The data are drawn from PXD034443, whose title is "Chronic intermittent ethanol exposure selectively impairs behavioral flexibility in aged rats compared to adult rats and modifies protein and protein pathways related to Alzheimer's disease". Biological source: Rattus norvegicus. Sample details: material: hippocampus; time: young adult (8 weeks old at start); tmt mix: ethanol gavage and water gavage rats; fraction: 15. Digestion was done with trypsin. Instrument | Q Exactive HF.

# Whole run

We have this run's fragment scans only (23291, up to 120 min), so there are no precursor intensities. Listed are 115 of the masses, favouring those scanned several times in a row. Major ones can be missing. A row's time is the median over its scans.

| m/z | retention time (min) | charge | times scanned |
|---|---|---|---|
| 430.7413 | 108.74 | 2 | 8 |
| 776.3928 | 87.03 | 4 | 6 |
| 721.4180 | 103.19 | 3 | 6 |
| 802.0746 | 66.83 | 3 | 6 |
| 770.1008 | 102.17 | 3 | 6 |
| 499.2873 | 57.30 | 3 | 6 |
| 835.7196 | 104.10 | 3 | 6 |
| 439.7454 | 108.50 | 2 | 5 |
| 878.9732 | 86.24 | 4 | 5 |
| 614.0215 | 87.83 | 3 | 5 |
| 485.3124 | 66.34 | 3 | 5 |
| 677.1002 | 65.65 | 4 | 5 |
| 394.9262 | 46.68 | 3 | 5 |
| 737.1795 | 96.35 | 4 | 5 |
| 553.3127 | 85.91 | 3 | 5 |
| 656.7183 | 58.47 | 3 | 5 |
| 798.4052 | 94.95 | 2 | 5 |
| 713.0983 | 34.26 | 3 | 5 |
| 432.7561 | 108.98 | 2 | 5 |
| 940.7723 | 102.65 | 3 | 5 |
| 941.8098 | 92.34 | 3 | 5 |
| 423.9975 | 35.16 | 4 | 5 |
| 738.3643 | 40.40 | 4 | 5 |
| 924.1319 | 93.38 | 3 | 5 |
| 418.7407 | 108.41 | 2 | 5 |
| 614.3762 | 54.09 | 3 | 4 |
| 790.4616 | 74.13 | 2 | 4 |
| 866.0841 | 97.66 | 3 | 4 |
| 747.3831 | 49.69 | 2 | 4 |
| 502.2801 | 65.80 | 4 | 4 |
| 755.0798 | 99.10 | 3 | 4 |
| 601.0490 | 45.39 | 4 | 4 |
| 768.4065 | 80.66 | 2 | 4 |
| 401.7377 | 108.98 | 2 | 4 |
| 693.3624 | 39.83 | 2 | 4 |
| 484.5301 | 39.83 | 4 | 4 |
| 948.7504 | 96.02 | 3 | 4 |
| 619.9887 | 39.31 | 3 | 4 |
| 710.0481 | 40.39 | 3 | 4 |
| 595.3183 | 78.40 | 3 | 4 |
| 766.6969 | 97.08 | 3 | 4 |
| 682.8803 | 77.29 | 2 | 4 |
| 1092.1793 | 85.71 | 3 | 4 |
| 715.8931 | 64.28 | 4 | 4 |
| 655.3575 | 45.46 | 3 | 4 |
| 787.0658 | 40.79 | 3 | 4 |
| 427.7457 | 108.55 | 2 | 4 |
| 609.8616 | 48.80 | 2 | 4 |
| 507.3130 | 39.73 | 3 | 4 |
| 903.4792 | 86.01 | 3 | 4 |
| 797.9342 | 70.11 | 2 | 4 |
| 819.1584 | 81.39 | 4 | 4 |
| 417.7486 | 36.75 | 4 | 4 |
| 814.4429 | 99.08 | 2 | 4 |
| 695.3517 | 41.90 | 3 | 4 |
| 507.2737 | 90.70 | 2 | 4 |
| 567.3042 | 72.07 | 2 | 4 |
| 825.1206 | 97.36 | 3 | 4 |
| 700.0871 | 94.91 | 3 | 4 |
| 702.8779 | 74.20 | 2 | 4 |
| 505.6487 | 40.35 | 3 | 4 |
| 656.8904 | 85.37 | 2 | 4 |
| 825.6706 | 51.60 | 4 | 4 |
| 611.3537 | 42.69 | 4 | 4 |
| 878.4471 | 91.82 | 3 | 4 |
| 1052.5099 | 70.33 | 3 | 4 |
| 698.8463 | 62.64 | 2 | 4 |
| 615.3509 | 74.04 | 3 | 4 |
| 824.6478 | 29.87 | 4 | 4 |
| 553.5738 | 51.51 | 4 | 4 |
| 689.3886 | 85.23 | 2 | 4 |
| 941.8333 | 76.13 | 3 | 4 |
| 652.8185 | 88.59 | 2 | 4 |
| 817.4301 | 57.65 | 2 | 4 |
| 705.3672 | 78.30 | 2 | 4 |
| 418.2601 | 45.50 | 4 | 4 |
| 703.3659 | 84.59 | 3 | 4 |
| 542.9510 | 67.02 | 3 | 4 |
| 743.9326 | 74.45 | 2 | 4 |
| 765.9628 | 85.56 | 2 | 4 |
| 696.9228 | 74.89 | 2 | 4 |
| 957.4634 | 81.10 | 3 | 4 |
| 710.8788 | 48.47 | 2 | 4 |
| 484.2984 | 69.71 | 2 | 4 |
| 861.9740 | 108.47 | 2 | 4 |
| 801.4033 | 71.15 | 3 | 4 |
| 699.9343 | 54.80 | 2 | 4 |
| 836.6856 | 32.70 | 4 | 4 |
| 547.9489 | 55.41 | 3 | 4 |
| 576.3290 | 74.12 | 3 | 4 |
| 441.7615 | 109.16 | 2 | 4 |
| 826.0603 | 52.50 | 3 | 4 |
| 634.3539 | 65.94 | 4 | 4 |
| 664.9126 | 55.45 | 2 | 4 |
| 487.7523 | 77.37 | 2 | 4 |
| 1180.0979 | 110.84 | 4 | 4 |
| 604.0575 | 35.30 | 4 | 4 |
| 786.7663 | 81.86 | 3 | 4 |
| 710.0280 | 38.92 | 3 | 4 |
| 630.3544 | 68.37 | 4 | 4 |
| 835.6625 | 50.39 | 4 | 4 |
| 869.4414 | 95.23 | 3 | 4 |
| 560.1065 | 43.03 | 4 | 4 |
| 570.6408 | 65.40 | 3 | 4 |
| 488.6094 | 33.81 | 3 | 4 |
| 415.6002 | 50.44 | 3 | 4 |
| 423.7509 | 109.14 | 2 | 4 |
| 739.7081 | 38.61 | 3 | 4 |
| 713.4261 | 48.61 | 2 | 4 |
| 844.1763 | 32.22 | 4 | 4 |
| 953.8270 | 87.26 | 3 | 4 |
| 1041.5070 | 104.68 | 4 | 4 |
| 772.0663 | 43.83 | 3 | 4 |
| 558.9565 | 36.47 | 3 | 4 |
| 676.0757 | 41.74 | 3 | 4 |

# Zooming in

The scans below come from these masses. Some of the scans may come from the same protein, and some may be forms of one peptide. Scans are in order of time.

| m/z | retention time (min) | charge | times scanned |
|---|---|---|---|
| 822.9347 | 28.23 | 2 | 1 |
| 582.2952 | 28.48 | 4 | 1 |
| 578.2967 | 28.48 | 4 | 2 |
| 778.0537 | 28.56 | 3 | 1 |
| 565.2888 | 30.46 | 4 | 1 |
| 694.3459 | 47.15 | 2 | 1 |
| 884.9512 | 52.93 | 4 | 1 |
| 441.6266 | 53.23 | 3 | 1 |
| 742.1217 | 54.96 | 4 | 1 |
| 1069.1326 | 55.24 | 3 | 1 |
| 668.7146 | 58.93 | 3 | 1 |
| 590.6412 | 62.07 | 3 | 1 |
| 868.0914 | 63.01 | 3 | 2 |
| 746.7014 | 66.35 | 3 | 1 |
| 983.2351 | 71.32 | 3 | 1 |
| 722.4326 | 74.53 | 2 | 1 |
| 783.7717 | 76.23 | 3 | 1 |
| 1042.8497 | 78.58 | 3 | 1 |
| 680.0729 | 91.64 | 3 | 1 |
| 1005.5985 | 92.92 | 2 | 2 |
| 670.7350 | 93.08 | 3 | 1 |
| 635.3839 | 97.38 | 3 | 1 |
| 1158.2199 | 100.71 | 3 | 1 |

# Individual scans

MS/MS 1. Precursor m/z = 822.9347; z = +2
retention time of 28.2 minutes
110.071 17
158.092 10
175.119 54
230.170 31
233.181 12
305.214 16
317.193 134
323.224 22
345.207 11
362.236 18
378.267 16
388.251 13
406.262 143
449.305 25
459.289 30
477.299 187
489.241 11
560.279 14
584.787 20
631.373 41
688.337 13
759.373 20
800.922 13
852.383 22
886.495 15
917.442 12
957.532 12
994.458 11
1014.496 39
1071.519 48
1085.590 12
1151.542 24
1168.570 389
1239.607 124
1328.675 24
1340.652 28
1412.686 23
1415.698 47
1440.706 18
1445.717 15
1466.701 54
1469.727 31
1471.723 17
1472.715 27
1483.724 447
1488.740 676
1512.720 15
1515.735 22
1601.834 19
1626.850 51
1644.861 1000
Suggested sequence: [TMTpro]-TAPGPGTAQAGDAAR
Confidence: 99%
Other contenders: -
Protein: Synaptogyrin 3 (Syngr3, D4ABK1)
Assignments: y1 at 175.119, y3 at 317.193, y5 at 489.241, y6 at 560.279, y7 at 688.337, y8 at 759.373, y10 at 917.442, y11 at 1014.496, y12 at 1071.519, y13 at 1168.570, y13 2+ at 584.787, y14 at 1239.607, b1 at 406.262, b2 at 477.299, b4 at 631.373, b7 at 886.495, b8 at 957.532, b9 at 1085.590, b12 at 1328.675, y1-NH3 at 158.092, y13-NH3 at 1151.542, b2-H2O at 459.289, a1 at 378.267, a2 at 449.305, p at 1644.861, tag ion at 305.214

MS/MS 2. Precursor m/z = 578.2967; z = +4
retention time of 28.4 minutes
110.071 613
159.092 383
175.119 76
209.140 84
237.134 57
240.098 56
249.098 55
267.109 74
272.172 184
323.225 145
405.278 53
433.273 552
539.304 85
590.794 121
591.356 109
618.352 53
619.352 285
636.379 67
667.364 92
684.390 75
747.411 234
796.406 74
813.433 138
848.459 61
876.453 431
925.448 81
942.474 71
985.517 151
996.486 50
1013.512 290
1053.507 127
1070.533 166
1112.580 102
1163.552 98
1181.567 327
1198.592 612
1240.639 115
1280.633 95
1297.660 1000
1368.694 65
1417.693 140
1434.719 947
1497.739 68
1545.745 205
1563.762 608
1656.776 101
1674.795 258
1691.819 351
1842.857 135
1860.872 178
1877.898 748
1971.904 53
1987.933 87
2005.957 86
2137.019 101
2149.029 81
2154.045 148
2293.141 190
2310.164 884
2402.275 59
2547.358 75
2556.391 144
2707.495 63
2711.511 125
Suggested sequence: [TMTpro]-QWQEHVQQEEQQRPR
Confidence: 99%
Other contenders: -
Protein: Intersectin-1 (Itsn1, Q9WVE9)
Assignments: y1 at 175.119, y2 at 272.172, y5 at 684.390, y6 at 813.433, y7 at 942.474, y8 at 1070.533, y9 at 1198.592, y10 at 1297.660, y11 at 1434.719, y12 at 1563.762, y13 at 1691.819, y14 at 1877.898, b1 at 433.273, b2 at 619.352, b3 at 747.411, b4 at 876.453, b5 at 1013.512, b6 at 1112.580, b7 at 1240.639, b8 at 1368.694, b9 at 1497.739, y4-NH3 at 539.304, y5-NH3 at 667.364, y6-NH3 at 796.406, y7-NH3 at 925.448, y8-NH3 at 1053.507, y9-NH3 at 1181.567, y9-H2O 2+ at 590.794, y10-NH3 at 1280.633, y11-NH3 at 1417.693, y12-H2O at 1545.745, y13-NH3 at 1674.795, y14-NH3 at 1860.872, b5-NH3 at 996.486, a1 at 405.278, a2 at 591.356, a4 at 848.459, a5 at 985.517, p at 2310.164, int. HV-CO at 209.140, int. HV at 237.134, int. EH-H2O at 249.098, int. EH at 267.109, Imm-H at 110.071, Imm-W at 159.092

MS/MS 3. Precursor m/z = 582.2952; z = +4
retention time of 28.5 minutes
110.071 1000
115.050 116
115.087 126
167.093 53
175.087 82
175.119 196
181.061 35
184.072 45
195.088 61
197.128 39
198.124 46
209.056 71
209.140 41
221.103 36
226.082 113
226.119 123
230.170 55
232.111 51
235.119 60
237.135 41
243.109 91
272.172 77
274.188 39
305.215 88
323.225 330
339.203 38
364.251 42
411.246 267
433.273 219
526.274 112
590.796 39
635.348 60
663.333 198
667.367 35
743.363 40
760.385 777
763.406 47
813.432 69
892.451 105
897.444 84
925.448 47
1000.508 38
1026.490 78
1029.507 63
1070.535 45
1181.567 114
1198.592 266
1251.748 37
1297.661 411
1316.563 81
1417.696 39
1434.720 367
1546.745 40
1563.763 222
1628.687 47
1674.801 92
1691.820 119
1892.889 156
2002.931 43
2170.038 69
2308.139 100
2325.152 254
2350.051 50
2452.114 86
Compared with scan 2, the neutral mass is about 15.99 Da heavier. The peaks in common include scan 2's y2, y6, y8, y9, y10, y11, y12 and y13. Shifted by that mass: that scan's b2 to 635.348, b3 to 763.406, b4 to 892.451, b5 to 1029.507.
Suggested sequence: [TMTpro]-QW[Oxidation]QEHVQQEEQQRPR
Confidence: 90%
Other contenders: -
Protein: Intersectin-1 (Itsn1, Q9WVE9)
Assignments: y1 at 175.119, y2 at 272.172, y6 at 813.432, y8 at 1070.535, y9 at 1198.592, y10 at 1297.661, y11 at 1434.720, y12 at 1563.763, y13 at 1691.820, b1 at 433.273, b2 at 635.348, b3 at 763.406, b4 at 892.451, b5 at 1029.507, y3-NH3 at 411.246, y5-NH3 at 667.367, y7-NH3 at 925.448, y9-NH3 at 1181.567, y9-H2O 2+ at 590.796, y11-NH3 at 1417.696, y12-NH3 at 1546.745, y13-NH3 at 1674.801, int. HV-CO at 209.140, int. HV at 237.135, Imm-H at 110.071, tag ion at 305.215

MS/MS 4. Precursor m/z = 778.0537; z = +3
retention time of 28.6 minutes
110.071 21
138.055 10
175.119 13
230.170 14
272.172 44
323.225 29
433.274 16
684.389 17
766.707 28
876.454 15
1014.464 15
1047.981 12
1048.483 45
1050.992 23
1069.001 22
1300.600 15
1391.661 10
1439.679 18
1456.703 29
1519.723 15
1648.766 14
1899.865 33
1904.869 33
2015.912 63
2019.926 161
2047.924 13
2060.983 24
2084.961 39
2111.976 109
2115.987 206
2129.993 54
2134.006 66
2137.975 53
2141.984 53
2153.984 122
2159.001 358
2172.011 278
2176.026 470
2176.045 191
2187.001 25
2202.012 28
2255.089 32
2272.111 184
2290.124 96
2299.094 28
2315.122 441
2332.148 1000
Suggested sequence: [TMTpro]-QWQEHVQQEEQQRPR and a sodium ion in place of a proton (+21.982 Da), position not fixed by the fragments
Confidence: 40%
Other contenders: other (60%)
Protein: Intersectin-1 (Itsn1, Q9WVE9), if the peptide is right
Assignments: y1 at 175.119, y2 at 272.172, y5 at 684.389, y11 at 1456.703, b1 at 433.274, b4 at 876.454, b9 at 1519.723, b10 at 1648.766, b12 at 1904.869, b13 at 2060.983, y11-NH3 at 1439.679, p at 2332.148, Imm-H at 110.071

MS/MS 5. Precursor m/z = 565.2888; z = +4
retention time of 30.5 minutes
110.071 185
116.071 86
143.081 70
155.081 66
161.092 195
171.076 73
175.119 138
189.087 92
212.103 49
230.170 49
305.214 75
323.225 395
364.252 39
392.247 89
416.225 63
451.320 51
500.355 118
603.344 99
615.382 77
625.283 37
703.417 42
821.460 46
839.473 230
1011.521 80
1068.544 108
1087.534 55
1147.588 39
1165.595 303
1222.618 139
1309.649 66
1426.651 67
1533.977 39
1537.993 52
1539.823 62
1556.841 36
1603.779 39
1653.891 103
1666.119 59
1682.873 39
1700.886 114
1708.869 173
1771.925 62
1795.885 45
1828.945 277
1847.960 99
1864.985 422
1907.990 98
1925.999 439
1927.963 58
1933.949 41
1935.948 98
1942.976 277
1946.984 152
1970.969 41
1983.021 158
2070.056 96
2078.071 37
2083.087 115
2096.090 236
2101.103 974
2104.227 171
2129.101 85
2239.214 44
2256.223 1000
Suggested sequence: [TMTpro]-TSSGPGASSGPGGDHSDLIVR
Confidence: 90%
Other contenders: -
Protein: a variant or close relative of Elongation factor 1-delta (Eef1d, Q68FR9)
Assignments: y1 at 175.119, y4 at 500.355, y5 at 615.382, y7 at 839.473, y9 at 1011.521, y10 at 1068.544, y11 at 1165.595, y12 at 1222.618, y13 at 1309.649, y7-H2O at 821.460, y11-H2O at 1147.588, y17-H2O at 1603.779, Imm-H at 110.071, tag ion at 305.214

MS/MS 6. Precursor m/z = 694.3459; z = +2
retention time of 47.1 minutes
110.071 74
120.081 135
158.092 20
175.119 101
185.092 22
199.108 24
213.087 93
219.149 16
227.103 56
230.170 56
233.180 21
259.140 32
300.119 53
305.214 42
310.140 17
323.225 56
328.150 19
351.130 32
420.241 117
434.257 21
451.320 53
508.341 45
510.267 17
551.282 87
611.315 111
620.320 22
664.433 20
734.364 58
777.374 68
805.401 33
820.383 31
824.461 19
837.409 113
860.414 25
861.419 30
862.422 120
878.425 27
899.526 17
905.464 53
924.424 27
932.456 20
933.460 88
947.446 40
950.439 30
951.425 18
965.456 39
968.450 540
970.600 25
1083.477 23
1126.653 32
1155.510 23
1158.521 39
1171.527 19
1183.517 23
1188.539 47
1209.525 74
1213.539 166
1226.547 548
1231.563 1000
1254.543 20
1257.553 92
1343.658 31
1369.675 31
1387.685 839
Suggested sequence: [TMTpro]-DMPETSFTR
Confidence: 99%
Other contenders: -
Protein: Afadin (Afdn, O35889)
Assignments: y1 at 175.119, y4 at 510.267, y5 at 611.315, y7 at 837.409, y8 at 968.450, b1 at 420.241, b2 at 551.282, b4 at 777.374, b5 at 878.425, b6 at 965.456, y1-NH3 at 158.092, y2-NH3 at 259.140, y7-NH3 at 820.383, y8-H2O at 950.439, y8-NH3 at 951.425, b5-H2O at 860.414, b6-H2O at 947.446, p at 1387.685, int. PET-H2O at 310.140, int. PET at 328.150, Imm-F at 120.081, tag ion at 305.214

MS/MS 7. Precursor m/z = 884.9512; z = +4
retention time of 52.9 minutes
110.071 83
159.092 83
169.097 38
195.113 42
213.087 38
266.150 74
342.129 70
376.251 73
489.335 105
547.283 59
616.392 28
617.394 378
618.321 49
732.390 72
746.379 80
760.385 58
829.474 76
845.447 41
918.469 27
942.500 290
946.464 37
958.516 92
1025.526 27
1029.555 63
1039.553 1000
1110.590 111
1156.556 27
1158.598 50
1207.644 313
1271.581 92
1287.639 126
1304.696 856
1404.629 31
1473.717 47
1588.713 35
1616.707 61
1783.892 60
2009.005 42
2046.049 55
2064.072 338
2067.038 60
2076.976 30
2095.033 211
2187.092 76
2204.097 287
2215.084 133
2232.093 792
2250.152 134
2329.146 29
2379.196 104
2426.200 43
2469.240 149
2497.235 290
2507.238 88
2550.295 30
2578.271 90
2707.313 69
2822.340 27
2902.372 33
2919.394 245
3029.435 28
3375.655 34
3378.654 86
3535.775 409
Suggested sequence: [TMTpro]-ALQPDEAEEWPGRPQSHPPAPPVQAPSTSR
Confidence: 99%
Other contenders: -
Protein: Proline-rich transmembrane protein 3 (Prrt3, D3ZWQ0)
Assignments: y5 at 547.283, y6 at 618.321, y7 at 746.379, y8 at 845.447, y9 at 942.500, y10 at 1039.553, y11 at 1110.590, y12 at 1207.644, y13 at 1304.696, y20 at 2064.072, y21 at 2250.152, y22 at 2379.196, b1 at 376.251, b2 at 489.335, b3 at 617.394, b5 at 829.474, b6 at 958.516, b7 at 1029.555, b8 at 1158.598, b9 at 1287.639, b10 at 1473.717, b13 at 1783.892, b15 at 2009.005, y20-H2O at 2046.049, y27-H2O at 2902.372, b17-H2O at 2215.084, b21-NH3 at 2578.271, int. PA at 169.097, int. PP at 195.113, int. PD at 213.087, int. PPA at 266.150, int. PDE at 342.129, Imm-H at 110.071, Imm-W at 159.092

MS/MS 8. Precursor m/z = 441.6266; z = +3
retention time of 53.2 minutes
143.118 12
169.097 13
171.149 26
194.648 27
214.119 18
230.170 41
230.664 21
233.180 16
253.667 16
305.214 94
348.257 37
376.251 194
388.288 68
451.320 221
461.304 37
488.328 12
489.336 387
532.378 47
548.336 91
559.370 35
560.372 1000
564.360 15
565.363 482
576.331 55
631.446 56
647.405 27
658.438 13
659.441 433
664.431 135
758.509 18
Suggested sequence: [TMTpro]-AIAVVNK[TMTpro]
Confidence: 99%
Other contenders: -
Protein: Afadin (Afdn, O35889)
Assignments: y1 at 451.320, y2 at 565.363, y3 at 664.431, b1 at 376.251, b2 at 489.336, b3 at 560.372, b4 at 659.441, b5 at 758.509, y2-NH3 at 548.336, y3-NH3 at 647.405, a1 at 348.257, a3 at 532.378, a4 at 631.446, int. VN at 214.119, tag ion at 305.214

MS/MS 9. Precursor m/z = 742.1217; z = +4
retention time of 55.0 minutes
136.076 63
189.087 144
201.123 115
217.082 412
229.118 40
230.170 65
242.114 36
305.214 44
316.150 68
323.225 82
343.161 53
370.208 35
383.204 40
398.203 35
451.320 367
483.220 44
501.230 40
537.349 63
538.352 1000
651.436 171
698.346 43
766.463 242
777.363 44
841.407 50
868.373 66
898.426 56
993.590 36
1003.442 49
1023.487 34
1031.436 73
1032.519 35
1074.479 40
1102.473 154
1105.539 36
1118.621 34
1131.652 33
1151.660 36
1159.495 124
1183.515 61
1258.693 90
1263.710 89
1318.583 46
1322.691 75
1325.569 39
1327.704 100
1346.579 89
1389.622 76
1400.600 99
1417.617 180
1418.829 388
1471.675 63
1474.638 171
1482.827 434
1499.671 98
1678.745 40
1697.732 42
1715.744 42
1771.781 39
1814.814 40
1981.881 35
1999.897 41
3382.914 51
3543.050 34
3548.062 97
Suggested sequence: SEVPERPNNC[Carbamidomethyl]YAGPSGVGTGGLDISK[TMTpro]
Confidence: 99%
Other contenders: -
Protein: Proline-rich transmembrane protein 3 (Prrt3, D3ZWQ0)
Assignments: y1 at 451.320, y2 at 538.352, y3 at 651.436, y4 at 766.463, y7 at 993.590, y9 at 1151.660, b2 at 217.082, b3 at 316.150, b6 at 698.346, b7 2+ at 398.203, b9 at 1023.487, b10 at 1183.515, b11 at 1346.579, b12 at 1417.617, b13 at 1474.638, b16 at 1715.744, b17 at 1814.814, b12-NH3 at 1400.600, b16-H2O at 1697.732, a2 at 189.087, a11 at 1318.583, a12 at 1389.622, int. IS at 201.123, int. EV at 229.118, int. GPS at 242.114, int. GGLD at 343.161, int. PER at 383.204, Imm-Y at 136.076, tag ion at 305.214

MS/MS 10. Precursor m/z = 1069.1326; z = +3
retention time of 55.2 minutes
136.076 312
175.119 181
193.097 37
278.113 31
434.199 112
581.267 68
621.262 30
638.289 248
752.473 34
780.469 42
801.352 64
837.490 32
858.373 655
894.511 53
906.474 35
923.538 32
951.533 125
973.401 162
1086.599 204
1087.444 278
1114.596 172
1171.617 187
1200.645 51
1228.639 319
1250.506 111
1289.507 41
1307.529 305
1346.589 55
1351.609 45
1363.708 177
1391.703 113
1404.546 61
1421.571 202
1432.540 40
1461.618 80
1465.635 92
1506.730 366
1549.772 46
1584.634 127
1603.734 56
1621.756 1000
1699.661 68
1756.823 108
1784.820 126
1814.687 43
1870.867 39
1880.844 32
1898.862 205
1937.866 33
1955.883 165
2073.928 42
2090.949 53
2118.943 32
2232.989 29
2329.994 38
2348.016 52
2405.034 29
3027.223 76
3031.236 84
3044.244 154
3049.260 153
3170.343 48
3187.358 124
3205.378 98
Suggested sequence: none found

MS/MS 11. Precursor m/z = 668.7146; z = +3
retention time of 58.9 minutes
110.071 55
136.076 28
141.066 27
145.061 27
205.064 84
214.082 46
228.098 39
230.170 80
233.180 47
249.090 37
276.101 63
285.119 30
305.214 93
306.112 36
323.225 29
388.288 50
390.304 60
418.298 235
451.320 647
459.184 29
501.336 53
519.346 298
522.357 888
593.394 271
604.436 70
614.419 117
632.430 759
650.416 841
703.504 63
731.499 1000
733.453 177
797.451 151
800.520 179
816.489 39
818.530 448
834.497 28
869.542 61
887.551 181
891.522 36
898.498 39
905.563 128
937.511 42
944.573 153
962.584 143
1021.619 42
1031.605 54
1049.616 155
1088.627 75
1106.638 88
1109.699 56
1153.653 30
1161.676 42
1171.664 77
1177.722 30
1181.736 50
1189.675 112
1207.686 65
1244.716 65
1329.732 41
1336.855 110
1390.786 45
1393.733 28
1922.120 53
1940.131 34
Suggested sequence: [TMTpro]-ITLVSSGSGTM[Oxidation]GAAK[TMTpro]
Confidence: 99%
Other contenders: -
Protein: Flotillin-1 (Flot1, Q9Z1E1)
Assignments: y1 at 451.320, y2 at 522.357, y3 at 593.394, y4 at 650.416, y5 at 797.451, y6 at 898.498, b1 at 418.298, b2 at 519.346, b3 at 632.430, b4 at 731.499, b5 at 818.530, b6 at 905.563, b7 at 962.584, b8 at 1049.616, b9 at 1106.638, b10 at 1207.686, y5-CH4SO at 733.453, y6-CH4SO at 834.497, y7-CH4SO at 891.522, y7-H2O at 937.511, b2-H2O at 501.336, b3-H2O at 614.419, b5-H2O at 800.520, b6-H2O at 887.551, b7-H2O at 944.573, b8-H2O at 1031.605, b9-H2O at 1088.627, b10-H2O at 1189.675, b12-H2O at 1393.733, a1 at 390.304, a3 at 604.436, a4 at 703.504, a8 at 1021.619, int. SG at 145.061, int. M[Oxidation]G at 205.064, int. TM[Oxidation] at 249.090, int. M[Oxidation]GA at 276.101, int. GTM[Oxidation] at 306.112, tag ion at 305.214

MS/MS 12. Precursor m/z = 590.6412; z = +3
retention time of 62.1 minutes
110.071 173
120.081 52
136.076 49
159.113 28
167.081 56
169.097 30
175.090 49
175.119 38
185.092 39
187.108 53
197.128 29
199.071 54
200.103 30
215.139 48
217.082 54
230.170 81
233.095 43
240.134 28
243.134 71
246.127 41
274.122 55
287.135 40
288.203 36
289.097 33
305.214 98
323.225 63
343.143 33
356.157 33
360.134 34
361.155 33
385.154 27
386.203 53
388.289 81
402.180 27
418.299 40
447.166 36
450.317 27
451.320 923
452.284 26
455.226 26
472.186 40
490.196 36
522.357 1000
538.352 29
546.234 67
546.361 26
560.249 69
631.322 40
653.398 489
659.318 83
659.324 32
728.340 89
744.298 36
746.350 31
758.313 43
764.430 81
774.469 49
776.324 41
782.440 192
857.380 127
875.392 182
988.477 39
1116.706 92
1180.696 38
Suggested sequence: VSAQC[Carbamidomethyl]LSEIEMAK[TMTpro]
Confidence: 99%
Other contenders: -
Protein: Flotillin-1 (Flot1, Q9Z1E1)
Assignments: y1 at 451.320, y2 at 522.357, y3 at 653.398, y4 at 782.440, b2 at 187.108, b4 at 386.203, b5 at 546.234, b6 at 659.318, b7 at 746.350, b8 at 875.392, b9 at 988.477, y4-H2O at 764.430, b2-H2O at 169.097, b3-H2O at 240.134, b7-H2O at 728.340, b8-H2O at 857.380, a2 at 159.113, a6 at 631.322, int. SE-H2O at 199.071, int. AQ at 200.103, int. EI-CO at 215.139, int. SE at 217.082, int. EI at 243.134, int. C[Carbamidomethyl]L-CO at 246.127, int. C[Carbamidomethyl]L at 274.122, int. SAQ at 287.135, int. QC[Carbamidomethyl] at 289.097, int. C[Carbamidomethyl]LS-H2O at 343.143, int. AQC[Carbamidomethyl] at 360.134, int. C[Carbamidomethyl]LS at 361.155, int. QC[Carbamidomethyl]L at 402.180, int. SAQC[Carbamidomethyl] at 447.166, int. C[Carbamidomethyl]LSE at 490.196, tag ion at 305.214

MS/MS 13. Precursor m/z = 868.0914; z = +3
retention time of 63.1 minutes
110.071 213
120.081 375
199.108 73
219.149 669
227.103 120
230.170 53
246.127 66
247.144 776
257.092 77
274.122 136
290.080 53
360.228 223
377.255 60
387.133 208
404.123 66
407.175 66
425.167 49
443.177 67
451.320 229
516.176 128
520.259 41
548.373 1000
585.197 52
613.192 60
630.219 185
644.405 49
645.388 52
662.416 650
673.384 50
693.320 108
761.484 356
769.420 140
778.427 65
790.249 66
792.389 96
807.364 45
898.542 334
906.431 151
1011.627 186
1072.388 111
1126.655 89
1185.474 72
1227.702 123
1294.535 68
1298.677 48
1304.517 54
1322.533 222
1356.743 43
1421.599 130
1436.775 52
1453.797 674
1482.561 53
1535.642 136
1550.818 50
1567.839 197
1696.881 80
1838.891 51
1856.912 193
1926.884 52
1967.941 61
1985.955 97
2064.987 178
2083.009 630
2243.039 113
Suggested sequence: FVLC[Carbamidomethyl]PEC[Carbamidomethyl]ENPETDLHVNPK[TMTpro]
Confidence: 99%
Other contenders: -
Protein: Eukaryotic translation initiation factor 5 (Eif5, Q07205)
Assignments: y1 at 451.320, y2 at 548.373, y3 at 662.416, y4 at 761.484, y5 at 898.542, y6 at 1011.627, y7 at 1126.655, y8 at 1227.702, y9 at 1356.743, y10 at 1453.797, y11 at 1567.839, y12 at 1696.881, y13 at 1856.912, y14 at 1985.955, y15 at 2083.009, y16 at 2243.039, b2 at 247.144, b3 at 360.228, b4 at 520.259, y3-H2O at 644.405, y3-NH3 at 645.388, y10-NH3 at 1436.775, y11-NH3 at 1550.818, y13-H2O at 1838.891, y14-H2O at 1967.941, y15-H2O at 2064.987, a2 at 219.149, int. PE-CO at 199.108, int. PE at 227.103, int. LC[Carbamidomethyl]-CO at 246.127, int. LC[Carbamidomethyl] at 274.122, int. EC[Carbamidomethyl] at 290.080, int. C[Carbamidomethyl]PE at 387.133, int. C[Carbamidomethyl]EN at 404.123, int. PETD at 443.177, int. PEC[Carbamidomethyl]E at 516.176, int. PEC[Carbamidomethyl]EN at 630.219, int. PETDLH at 693.320, Imm-H at 110.071, Imm-F at 120.081

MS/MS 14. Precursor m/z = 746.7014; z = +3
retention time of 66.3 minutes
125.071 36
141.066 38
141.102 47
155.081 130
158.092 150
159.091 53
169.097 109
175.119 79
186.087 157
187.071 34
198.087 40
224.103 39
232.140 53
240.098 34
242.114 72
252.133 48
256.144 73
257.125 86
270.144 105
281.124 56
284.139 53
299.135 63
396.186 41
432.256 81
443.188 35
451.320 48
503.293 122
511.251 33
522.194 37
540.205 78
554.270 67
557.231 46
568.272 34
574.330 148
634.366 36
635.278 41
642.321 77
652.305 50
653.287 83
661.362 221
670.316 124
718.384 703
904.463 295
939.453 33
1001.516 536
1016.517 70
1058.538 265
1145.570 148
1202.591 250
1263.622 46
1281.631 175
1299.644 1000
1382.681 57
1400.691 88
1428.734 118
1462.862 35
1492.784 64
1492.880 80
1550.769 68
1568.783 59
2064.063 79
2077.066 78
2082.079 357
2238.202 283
Suggested sequence: NAAGEGGLPATPGSGPWGSAASLGR
Confidence: 99%
Other contenders: -
Protein: Proline-rich transmembrane protein 3 (Prrt3, D3ZWQ0)
Assignments: y1 at 175.119, y2 at 232.140, y4 at 432.256, y5 at 503.293, y6 at 574.330, y7 at 661.362, y8 at 718.384, y9 at 904.463, y10 at 1001.516, y11 at 1058.538, y12 at 1145.570, y13 at 1202.591, y14 at 1299.644, y15 at 1400.691, y17 at 1568.783, b2 at 186.087, b3 at 257.125, b5 at 443.188, b7 at 557.231, b8 at 670.316, b11 at 939.453, y14-H2O at 1281.631, y15-H2O at 1382.681, y17-H2O at 1550.769, b3-NH3 at 240.098, b7-NH3 at 540.205, b8-H2O at 652.305, b8-NH3 at 653.287, a2 at 158.092, a8 at 642.321, int. PA-CO at 141.102, int. PG at 155.081, int. PA at 169.097, int. GE at 187.071, int. PGS-H2O at 224.103, int. PGS at 242.114, int. PAT-H2O at 252.133, int. PW-CO at 256.144, int. PAT at 270.144, int. PW at 284.139, int. PGSG at 299.135, int. PGSGP at 396.186, int. PATPGS at 511.251, Imm-W at 159.091

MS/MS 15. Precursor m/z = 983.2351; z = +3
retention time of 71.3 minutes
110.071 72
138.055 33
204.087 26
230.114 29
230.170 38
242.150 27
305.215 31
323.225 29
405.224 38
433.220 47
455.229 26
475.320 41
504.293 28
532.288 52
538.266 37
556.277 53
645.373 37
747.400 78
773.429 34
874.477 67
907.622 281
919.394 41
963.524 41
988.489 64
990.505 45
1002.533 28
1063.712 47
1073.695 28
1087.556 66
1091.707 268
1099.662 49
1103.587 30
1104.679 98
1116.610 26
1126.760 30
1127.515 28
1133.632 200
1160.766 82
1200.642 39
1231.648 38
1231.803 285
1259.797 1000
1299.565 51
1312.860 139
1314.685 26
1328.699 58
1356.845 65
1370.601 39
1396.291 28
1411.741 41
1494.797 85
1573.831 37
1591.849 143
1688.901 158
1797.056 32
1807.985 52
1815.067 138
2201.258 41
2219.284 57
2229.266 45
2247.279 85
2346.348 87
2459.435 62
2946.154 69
Suggested sequence: [TMTpro]-GIK[TMTpro]PSPAPPPYTPPTHVLQTQI
Confidence: 90%
Other contenders: -
Protein: Copine-8 (Cpne8, B5DEX3)
Assignments: y10 at 1133.632, y13 at 1494.797, y14 at 1591.849, y15 at 1688.901, b2 at 475.320, b3 at 907.622, b5 at 1091.707, b7 at 1259.797, b8 at 1356.845, b12 at 1815.067, b16 at 2247.279, b17 at 2346.348, b18 at 2459.435, y2-H2O at 242.150, y10-NH3 at 1116.610, y14-H2O at 1573.831, b5-H2O at 1073.695, b12-H2O at 1797.056, b16-H2O at 2229.266, a5 at 1063.712, a7 at 1231.803, a16 at 2219.284, int. QT at 230.114, int. PPTH at 433.220, int. PPPY at 455.229, int. PPTHV at 532.288, int. PPPYT at 556.277, int. PPTHVL at 645.373, Imm-H at 110.071, tag ion at 305.215

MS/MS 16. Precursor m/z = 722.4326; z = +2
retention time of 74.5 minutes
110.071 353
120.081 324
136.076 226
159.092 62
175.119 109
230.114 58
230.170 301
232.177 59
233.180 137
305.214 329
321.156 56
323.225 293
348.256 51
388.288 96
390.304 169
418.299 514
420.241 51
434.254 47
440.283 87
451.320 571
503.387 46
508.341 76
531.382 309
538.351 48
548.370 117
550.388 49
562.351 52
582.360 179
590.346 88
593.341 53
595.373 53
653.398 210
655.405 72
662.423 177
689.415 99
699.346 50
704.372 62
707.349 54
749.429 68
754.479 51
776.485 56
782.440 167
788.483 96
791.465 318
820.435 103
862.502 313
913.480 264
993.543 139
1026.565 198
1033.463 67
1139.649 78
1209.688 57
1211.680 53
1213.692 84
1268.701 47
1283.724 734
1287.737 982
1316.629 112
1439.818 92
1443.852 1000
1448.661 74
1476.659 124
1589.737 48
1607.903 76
Suggested sequence: [TMTpro]-LLMEAMK[TMTpro]
Confidence: 50%
Other contenders: [TMTpro]-LIMEAMK[TMTpro] (50%)
These differ only by I and L, which have the same mass.
Protein: Similar to KIAA1687 protein (Predicted) (Klhl4, A6IVB0)
Assignments (first sequence): y1 at 451.320, y2 at 582.360, y3 at 653.398, y4 at 782.440, y5 at 913.480, y6 at 1026.565, b1 at 418.299, b2 at 531.382, b3 at 662.423, b4 at 791.465, b5 at 862.502, b6 at 993.543, a1 at 390.304, a2 at 503.387, p at 1443.852, tag ion at 305.214

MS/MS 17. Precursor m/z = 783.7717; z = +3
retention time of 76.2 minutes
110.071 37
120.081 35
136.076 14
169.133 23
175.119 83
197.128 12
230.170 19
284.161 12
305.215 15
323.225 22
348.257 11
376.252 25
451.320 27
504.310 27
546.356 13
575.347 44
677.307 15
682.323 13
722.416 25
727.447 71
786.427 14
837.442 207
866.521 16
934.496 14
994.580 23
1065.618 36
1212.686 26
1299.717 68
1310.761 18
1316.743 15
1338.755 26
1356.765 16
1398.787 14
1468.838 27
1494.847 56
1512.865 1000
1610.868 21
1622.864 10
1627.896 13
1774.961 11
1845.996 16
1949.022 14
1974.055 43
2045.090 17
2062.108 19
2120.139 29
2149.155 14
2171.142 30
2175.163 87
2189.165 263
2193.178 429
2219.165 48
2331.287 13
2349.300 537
Suggested sequence: [TMTpro]-AGAAFDPVSFAQRPQTLLR
Confidence: 99%
Other contenders: -
Protein: Synaptogyrin 3 (Syngr3, D4ABK1)
Assignments: y1 at 175.119, y6 at 727.447, y11 at 1316.743, y13 at 1512.865, y14 at 1627.896, y15 at 1774.961, y16 at 1845.996, y18 at 1974.055, b1 at 376.252, b3 at 504.310, b4 at 575.347, b5 at 722.416, b6 at 837.442, b7 at 934.496, b13 at 1622.864, b16 at 1949.022, b17 at 2062.108, y7-NH3 at 866.521, y8-NH3 at 994.580, y9-NH3 at 1065.618, y10-NH3 at 1212.686, y11-NH3 at 1299.717, y12-NH3 at 1398.787, y13-H2O at 1494.847, y14-NH3 at 1610.868, b17-NH3 at 2045.090, a1 at 348.257, p at 2349.300, int. PV-CO at 169.133, int. PV at 197.128, int. PVS at 284.161, Imm-F at 120.081, tag ion at 305.215

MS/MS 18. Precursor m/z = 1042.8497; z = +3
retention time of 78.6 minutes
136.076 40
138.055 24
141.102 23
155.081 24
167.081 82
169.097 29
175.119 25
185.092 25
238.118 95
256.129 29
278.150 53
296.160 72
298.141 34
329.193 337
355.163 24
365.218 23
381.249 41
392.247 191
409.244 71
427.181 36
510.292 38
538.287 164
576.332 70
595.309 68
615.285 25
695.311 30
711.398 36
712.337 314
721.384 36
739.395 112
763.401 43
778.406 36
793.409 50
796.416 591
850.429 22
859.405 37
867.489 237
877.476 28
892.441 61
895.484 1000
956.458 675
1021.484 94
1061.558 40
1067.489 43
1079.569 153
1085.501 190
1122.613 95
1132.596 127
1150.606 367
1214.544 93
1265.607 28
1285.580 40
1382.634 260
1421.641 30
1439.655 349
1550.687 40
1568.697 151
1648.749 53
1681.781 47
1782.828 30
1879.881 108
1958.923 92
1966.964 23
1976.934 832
Suggested sequence: [TMTpro]-SPSYGVPSAPPTLEGPAEEPFPGGGDGPR
Confidence: 99%
Other contenders: -
Protein: Mitochondrial outer membrane protein SLC25A46 (Slc25a46, Q5EB62)
Assignments: y1 at 175.119, y3 at 329.193, y7 at 615.285, y8 at 712.337, y9 at 859.405, y10 at 956.458, y11 at 1085.501, y12 at 1214.544, y13 at 1285.580, y14 at 1382.634, y15 at 1439.655, y16 at 1568.697, y17 at 1681.781, y18 at 1782.828, y19 at 1879.881, y20 at 1976.934, b1 at 392.247, b3 at 576.332, b4 at 739.395, b5 at 796.416, b6 at 895.484, b8 at 1079.569, b9 at 1150.606, y8-NH3 at 695.311, y11-H2O at 1067.489, y15-H2O at 1421.641, y16-H2O at 1550.687, y20-H2O at 1958.923, b4-H2O at 721.384, b5-H2O at 778.406, b6-H2O at 877.476, b8-H2O at 1061.558, b9-H2O at 1132.596, a4 at 711.398, a6 at 867.489, a9 at 1122.613, int. AP-CO at 141.102, int. GP at 155.081, int. PS-H2O at 167.081, int. AP at 169.097, int. PS at 185.092, int. PSA-H2O at 238.118, int. PSA at 256.129, int. PPT-H2O at 278.150, int. PPT at 296.160, int. PAE at 298.141, int. EGPA at 355.163, int. PPTL at 409.244, int. PAEE at 427.181, int. PPTLE at 538.287, int. PPTLEG at 595.309, Imm-Y at 136.076

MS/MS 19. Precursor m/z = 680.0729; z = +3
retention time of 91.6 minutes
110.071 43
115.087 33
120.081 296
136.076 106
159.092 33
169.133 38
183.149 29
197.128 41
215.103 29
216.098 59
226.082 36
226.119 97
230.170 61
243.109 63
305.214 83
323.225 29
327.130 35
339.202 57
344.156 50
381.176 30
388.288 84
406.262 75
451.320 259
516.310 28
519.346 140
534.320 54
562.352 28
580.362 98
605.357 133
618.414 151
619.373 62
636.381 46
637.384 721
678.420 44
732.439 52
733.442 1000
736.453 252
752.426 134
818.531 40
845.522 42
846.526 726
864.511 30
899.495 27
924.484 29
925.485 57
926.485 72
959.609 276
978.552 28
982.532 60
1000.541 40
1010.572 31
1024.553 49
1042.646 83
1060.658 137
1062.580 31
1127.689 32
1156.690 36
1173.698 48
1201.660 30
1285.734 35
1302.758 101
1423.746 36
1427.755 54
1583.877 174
Suggested sequence: [TMTpro]-TLVDLLTNQVGEK[TMTpro]
Confidence: 99%
Other contenders: -
Protein: Cullin-9 (Cul9, A0A0G2K652)
Assignments: y1 at 451.320, y2 at 580.362, y3 at 637.384, y4 at 736.453, y5 at 864.511, y6 at 978.552, b1 at 406.262, b2 at 519.346, b3 at 618.414, b4 at 733.442, b5 at 846.526, b6 at 959.609, b7 at 1060.658, b9 at 1302.758, y2-H2O at 562.352, y3-H2O at 619.373, y7-NH3 at 1062.580, b7-H2O at 1042.646, b8-H2O at 1156.690, b9-NH3 at 1285.734, a5 at 818.531, int. VD at 215.103, int. TN at 216.098, int. NQ at 243.109, int. TNQ at 344.156, tag ion at 305.214

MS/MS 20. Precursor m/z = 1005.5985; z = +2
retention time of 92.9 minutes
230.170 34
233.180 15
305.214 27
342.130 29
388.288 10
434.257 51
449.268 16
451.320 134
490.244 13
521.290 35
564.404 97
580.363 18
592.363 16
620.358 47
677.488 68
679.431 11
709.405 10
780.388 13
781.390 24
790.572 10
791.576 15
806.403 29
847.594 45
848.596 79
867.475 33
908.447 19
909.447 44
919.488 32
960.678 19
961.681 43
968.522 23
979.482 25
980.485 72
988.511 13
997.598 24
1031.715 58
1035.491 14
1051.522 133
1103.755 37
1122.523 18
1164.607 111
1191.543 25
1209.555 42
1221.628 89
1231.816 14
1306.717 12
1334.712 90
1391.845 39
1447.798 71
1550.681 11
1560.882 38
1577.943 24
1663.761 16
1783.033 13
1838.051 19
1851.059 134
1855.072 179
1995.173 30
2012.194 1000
Suggested sequence: [TMTpro]-ESVC[Carbamidomethyl]QAALGLILK[TMTpro]
Confidence: 99%
Other contenders: -
Protein: Methylcrotonoyl-CoA carboxylase subunit alpha, mitochondrial (Mccc1, Q5I0C3)
Assignments: y1 at 451.320, y2 at 564.404, y3 at 677.488, y4 at 790.572, y5 at 847.594, y6 at 960.678, y7 at 1031.715, b1 at 434.257, b2 at 521.290, b3 at 620.358, b4 at 780.388, b5 at 908.447, b6 at 979.482, a3 at 592.363, tag ion at 305.214

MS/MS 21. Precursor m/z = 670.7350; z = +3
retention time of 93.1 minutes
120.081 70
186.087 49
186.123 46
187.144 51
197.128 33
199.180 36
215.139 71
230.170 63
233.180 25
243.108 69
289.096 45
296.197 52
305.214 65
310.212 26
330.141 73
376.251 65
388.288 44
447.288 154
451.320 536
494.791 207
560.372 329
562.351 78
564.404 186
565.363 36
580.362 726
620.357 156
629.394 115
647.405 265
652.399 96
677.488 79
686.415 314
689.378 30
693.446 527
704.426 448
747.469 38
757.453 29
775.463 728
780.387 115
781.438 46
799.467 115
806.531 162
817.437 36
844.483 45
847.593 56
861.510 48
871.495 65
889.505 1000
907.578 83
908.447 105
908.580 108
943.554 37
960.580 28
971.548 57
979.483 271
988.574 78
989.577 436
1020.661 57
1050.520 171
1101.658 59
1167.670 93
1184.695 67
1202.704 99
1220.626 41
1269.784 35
The same neutral mass as scan 20, at another charge and at about the same time. Recurring here: that scan's b3, b4, b5, b6, y1, y2, y3 and y5.
Suggested sequence: [TMTpro]-ESVC[Carbamidomethyl]QAALGLILK[TMTpro]
Confidence: 99%
Other contenders: -
Protein: Methylcrotonoyl-CoA carboxylase subunit alpha, mitochondrial (Mccc1, Q5I0C3)
Assignments: y1 at 451.320, y2 at 564.404, y3 at 677.488, y5 at 847.593, b3 at 620.357, b4 at 780.387, b5 at 908.447, b6 at 979.483, b7 at 1050.520, b9 at 1220.626, tag ion at 305.214

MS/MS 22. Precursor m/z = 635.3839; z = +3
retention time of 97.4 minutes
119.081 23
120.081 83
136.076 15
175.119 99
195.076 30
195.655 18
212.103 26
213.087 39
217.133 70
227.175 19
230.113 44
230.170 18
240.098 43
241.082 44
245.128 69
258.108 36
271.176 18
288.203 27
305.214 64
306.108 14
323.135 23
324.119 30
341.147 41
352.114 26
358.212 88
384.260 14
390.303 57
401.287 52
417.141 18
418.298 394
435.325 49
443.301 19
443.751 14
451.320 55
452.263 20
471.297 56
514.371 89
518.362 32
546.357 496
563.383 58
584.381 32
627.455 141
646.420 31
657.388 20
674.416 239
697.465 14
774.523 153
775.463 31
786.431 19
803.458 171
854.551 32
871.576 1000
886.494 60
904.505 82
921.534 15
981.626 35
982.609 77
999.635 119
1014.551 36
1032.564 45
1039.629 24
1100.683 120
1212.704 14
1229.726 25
Suggested sequence: [TMTpro]-LQQETQPFLLLLR at M+1
Confidence: 99%
Other contenders: -
Protein: Cullin-9 (Cul9, A0A0G2K652)
Assignments: y1 at 175.119, y2 at 288.203, y3 at 401.287, y4 at 514.371, y5 at 627.455, y6 at 774.523, y7 at 871.576, y8 at 999.635, y9 at 1100.683, y10 at 1229.726, b1 at 418.298, b2 at 546.357, b3 at 674.416, b4 at 803.458, b5 at 904.505, b6 at 1032.564, y2-NH3 at 271.176, y3-NH3 at 384.260, y7-NH3 at 854.551, y8-NH3 at 982.609, y10-NH3 at 1212.704, b3-NH3 at 657.388, b4-NH3 at 786.431, b5-H2O at 886.494, b6-H2O at 1014.551, a1 at 390.303, a2 at 518.362, a3 at 646.420, a4 at 775.463, int. TQ-H2O at 212.103, int. PF-CO at 217.133, int. LL at 227.175, int. TQ at 230.113, int. QE-H2O at 240.098, int. PF at 245.128, int. QE at 258.108, int. PFL at 358.212, int. PFLL at 471.297, int. PFLLL at 584.381, int. PFLLLL at 697.465, Imm-F at 120.081, tag ion at 305.214

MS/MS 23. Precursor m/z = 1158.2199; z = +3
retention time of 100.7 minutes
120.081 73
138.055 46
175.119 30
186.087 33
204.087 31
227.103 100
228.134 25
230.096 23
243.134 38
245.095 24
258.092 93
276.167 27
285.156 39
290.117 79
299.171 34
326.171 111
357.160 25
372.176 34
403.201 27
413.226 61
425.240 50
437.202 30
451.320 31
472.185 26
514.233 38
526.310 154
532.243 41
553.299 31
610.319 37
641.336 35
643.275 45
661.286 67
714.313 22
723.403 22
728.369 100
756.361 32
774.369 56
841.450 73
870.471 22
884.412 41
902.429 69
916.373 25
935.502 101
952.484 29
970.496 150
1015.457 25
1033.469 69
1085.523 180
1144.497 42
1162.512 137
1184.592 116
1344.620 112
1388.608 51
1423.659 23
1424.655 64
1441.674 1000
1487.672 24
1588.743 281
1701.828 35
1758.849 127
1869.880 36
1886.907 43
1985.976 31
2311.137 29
Suggested sequence: TGMLEELQMEPEVVQGLFPC[Carbamidomethyl]VDELSDIHTR
Confidence: 99%
Other contenders: -
Protein: Rho guanine nucleotide exchange factor 2 (Arhgef2, Q5FVC2)
Assignments: y1 at 175.119, y2 at 276.167, y3 at 413.226, y4 at 526.310, y5 at 641.336, y6 at 728.369, y7 at 841.450, y8 at 970.496, y9 at 1085.523, y10 at 1184.592, y11 at 1344.620, y12 at 1441.674, y13 at 1588.743, y14 at 1701.828, y15 at 1758.849, y16 at 1886.907, y17 at 1985.976, y20 at 2311.137, b3 at 290.117, b4 at 403.201, b5 at 532.243, b6 at 661.286, b7 at 774.369, b8 at 902.429, b9 at 1033.469, b10 at 1162.512, b12 at 1388.608, b13 at 1487.672, y8-H2O at 952.484, y12-H2O at 1423.659, y12-NH3 at 1424.655, y16-NH3 at 1869.880, b5-H2O at 514.233, b6-H2O at 643.275, b7-H2O at 756.361, b8-H2O at 884.412, b9-H2O at 1015.457, b10-H2O at 1144.497, int. QG at 186.087, int. EP at 227.103, int. VQ at 228.134, int. PC[Carbamidomethyl]-CO at 230.096, int. LE at 243.134, int. PC[Carbamidomethyl] at 258.092, int. VQG at 285.156, int. QGL at 299.171, int. PEV at 326.171, int. PC[Carbamidomethyl]V at 357.160, int. LEE at 372.176, int. PEVV at 425.240, int. PC[Carbamidomethyl]VD at 472.185, int. PEVVQ at 553.299, int. PEVVQG at 610.319, int. PC[Carbamidomethyl]VDEL at 714.313, Imm-F at 120.081

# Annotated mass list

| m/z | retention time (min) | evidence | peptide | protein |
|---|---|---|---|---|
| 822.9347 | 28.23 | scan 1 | [TMTpro]-TAPGPGTAQAGDAAR | Syngr3 |
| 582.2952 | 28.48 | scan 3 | [TMTpro]-QW[Oxidation]QEHVQQEEQQRPR | Itsn1 |
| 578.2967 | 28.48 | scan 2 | [TMTpro]-QWQEHVQQEEQQRPR | Itsn1 |
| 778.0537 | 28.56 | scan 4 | [TMTpro]-QWQEHVQQEEQQRPR plus a sodium ion in place of a proton (+21.982 Da), site not determined (only a guess) | Itsn1, if the peptide is right |
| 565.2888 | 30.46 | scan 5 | [TMTpro]-TSSGPGASSGPGGDHSDLIVR | a variant or close relative of Eef1d |
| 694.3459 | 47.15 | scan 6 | [TMTpro]-DMPETSFTR | Afdn |
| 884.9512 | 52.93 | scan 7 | [TMTpro]-ALQPDEAEEWPGRPQSHPPAPPVQAPSTSR | Prrt3 |
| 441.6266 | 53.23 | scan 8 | [TMTpro]-AIAVVNK[TMTpro] | Afdn |
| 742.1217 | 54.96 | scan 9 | SEVPERPNNC[Carbamidomethyl]YAGPSGVGTGGLDISK[TMTpro] | Prrt3 |
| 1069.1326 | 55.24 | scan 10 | unlabelled | - |
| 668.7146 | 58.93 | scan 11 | [TMTpro]-ITLVSSGSGTM[Oxidation]GAAK[TMTpro] | Flot1 |
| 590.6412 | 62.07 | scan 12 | VSAQC[Carbamidomethyl]LSEIEMAK[TMTpro] | Flot1 |
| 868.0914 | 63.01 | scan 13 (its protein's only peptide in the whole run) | FVLC[Carbamidomethyl]PEC[Carbamidomethyl]ENPETDLHVNPK[TMTpro] | Eif5 (rests on one peptide) |
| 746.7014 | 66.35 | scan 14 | NAAGEGGLPATPGSGPWGSAASLGR | Prrt3 |
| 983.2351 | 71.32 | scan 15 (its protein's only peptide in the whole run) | [TMTpro]-GIK[TMTpro]PSPAPPPYTPPTHVLQTQI | Cpne8 (rests on one peptide) |
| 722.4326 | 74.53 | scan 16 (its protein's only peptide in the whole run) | [TMTpro]-LLMEAMK[TMTpro] (I or L uncertain) | Klhl4 (rests on one peptide) |
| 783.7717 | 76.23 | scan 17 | [TMTpro]-AGAAFDPVSFAQRPQTLLR | Syngr3 |
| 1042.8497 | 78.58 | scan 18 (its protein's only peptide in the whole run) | [TMTpro]-SPSYGVPSAPPTLEGPAEEPFPGGGDGPR | Slc25a46 (rests on one peptide) |
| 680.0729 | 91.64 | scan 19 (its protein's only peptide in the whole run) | [TMTpro]-TLVDLLTNQVGEK[TMTpro] | Cul9 (rests on one peptide) |
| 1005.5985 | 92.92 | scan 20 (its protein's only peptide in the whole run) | [TMTpro]-ESVC[Carbamidomethyl]QAALGLILK[TMTpro] | Mccc1 (rests on one peptide) |
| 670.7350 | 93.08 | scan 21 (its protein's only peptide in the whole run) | [TMTpro]-ESVC[Carbamidomethyl]QAALGLILK[TMTpro] | Mccc1 (rests on one peptide) |
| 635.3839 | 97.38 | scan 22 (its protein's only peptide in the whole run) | [TMTpro]-LQQETQPFLLLLR at M+1 | Cul9 (rests on one peptide) |
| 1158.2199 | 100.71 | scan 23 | TGMLEELQMEPEVVQGLFPC[Carbamidomethyl]VDELSDIHTR | Arhgef2 |

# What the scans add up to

- Scans 1 and 17: 2 peptides of Synaptogyrin 3 (Syngr3, D4ABK1). These scans cover residues 101-119 and 223-237 of its 319 residues.
- Scans 6 and 8: 2 peptides of Afadin (Afdn, O35889). These scans cover residues 205-213 and 663-669 of its 1829 residues.
- Scans 7, 9 and 14: 3 peptides of Proline-rich transmembrane protein 3 (Prrt3, D3ZWQ0). These scans cover residues 382-411, 722-747 and 752-776 of its 978 residues.
- Scans 11 and 12: 2 peptides of Flotillin-1 (Flot1, Q9Z1E1). These scans cover residues 199-211 and 378-392 of its 428 residues.
- Scans 19 and 22: 2 peptides of Cullin-9 (Cul9, A0A0G2K652). These scans cover residues 725-737 and 980-992 of its 2541 residues.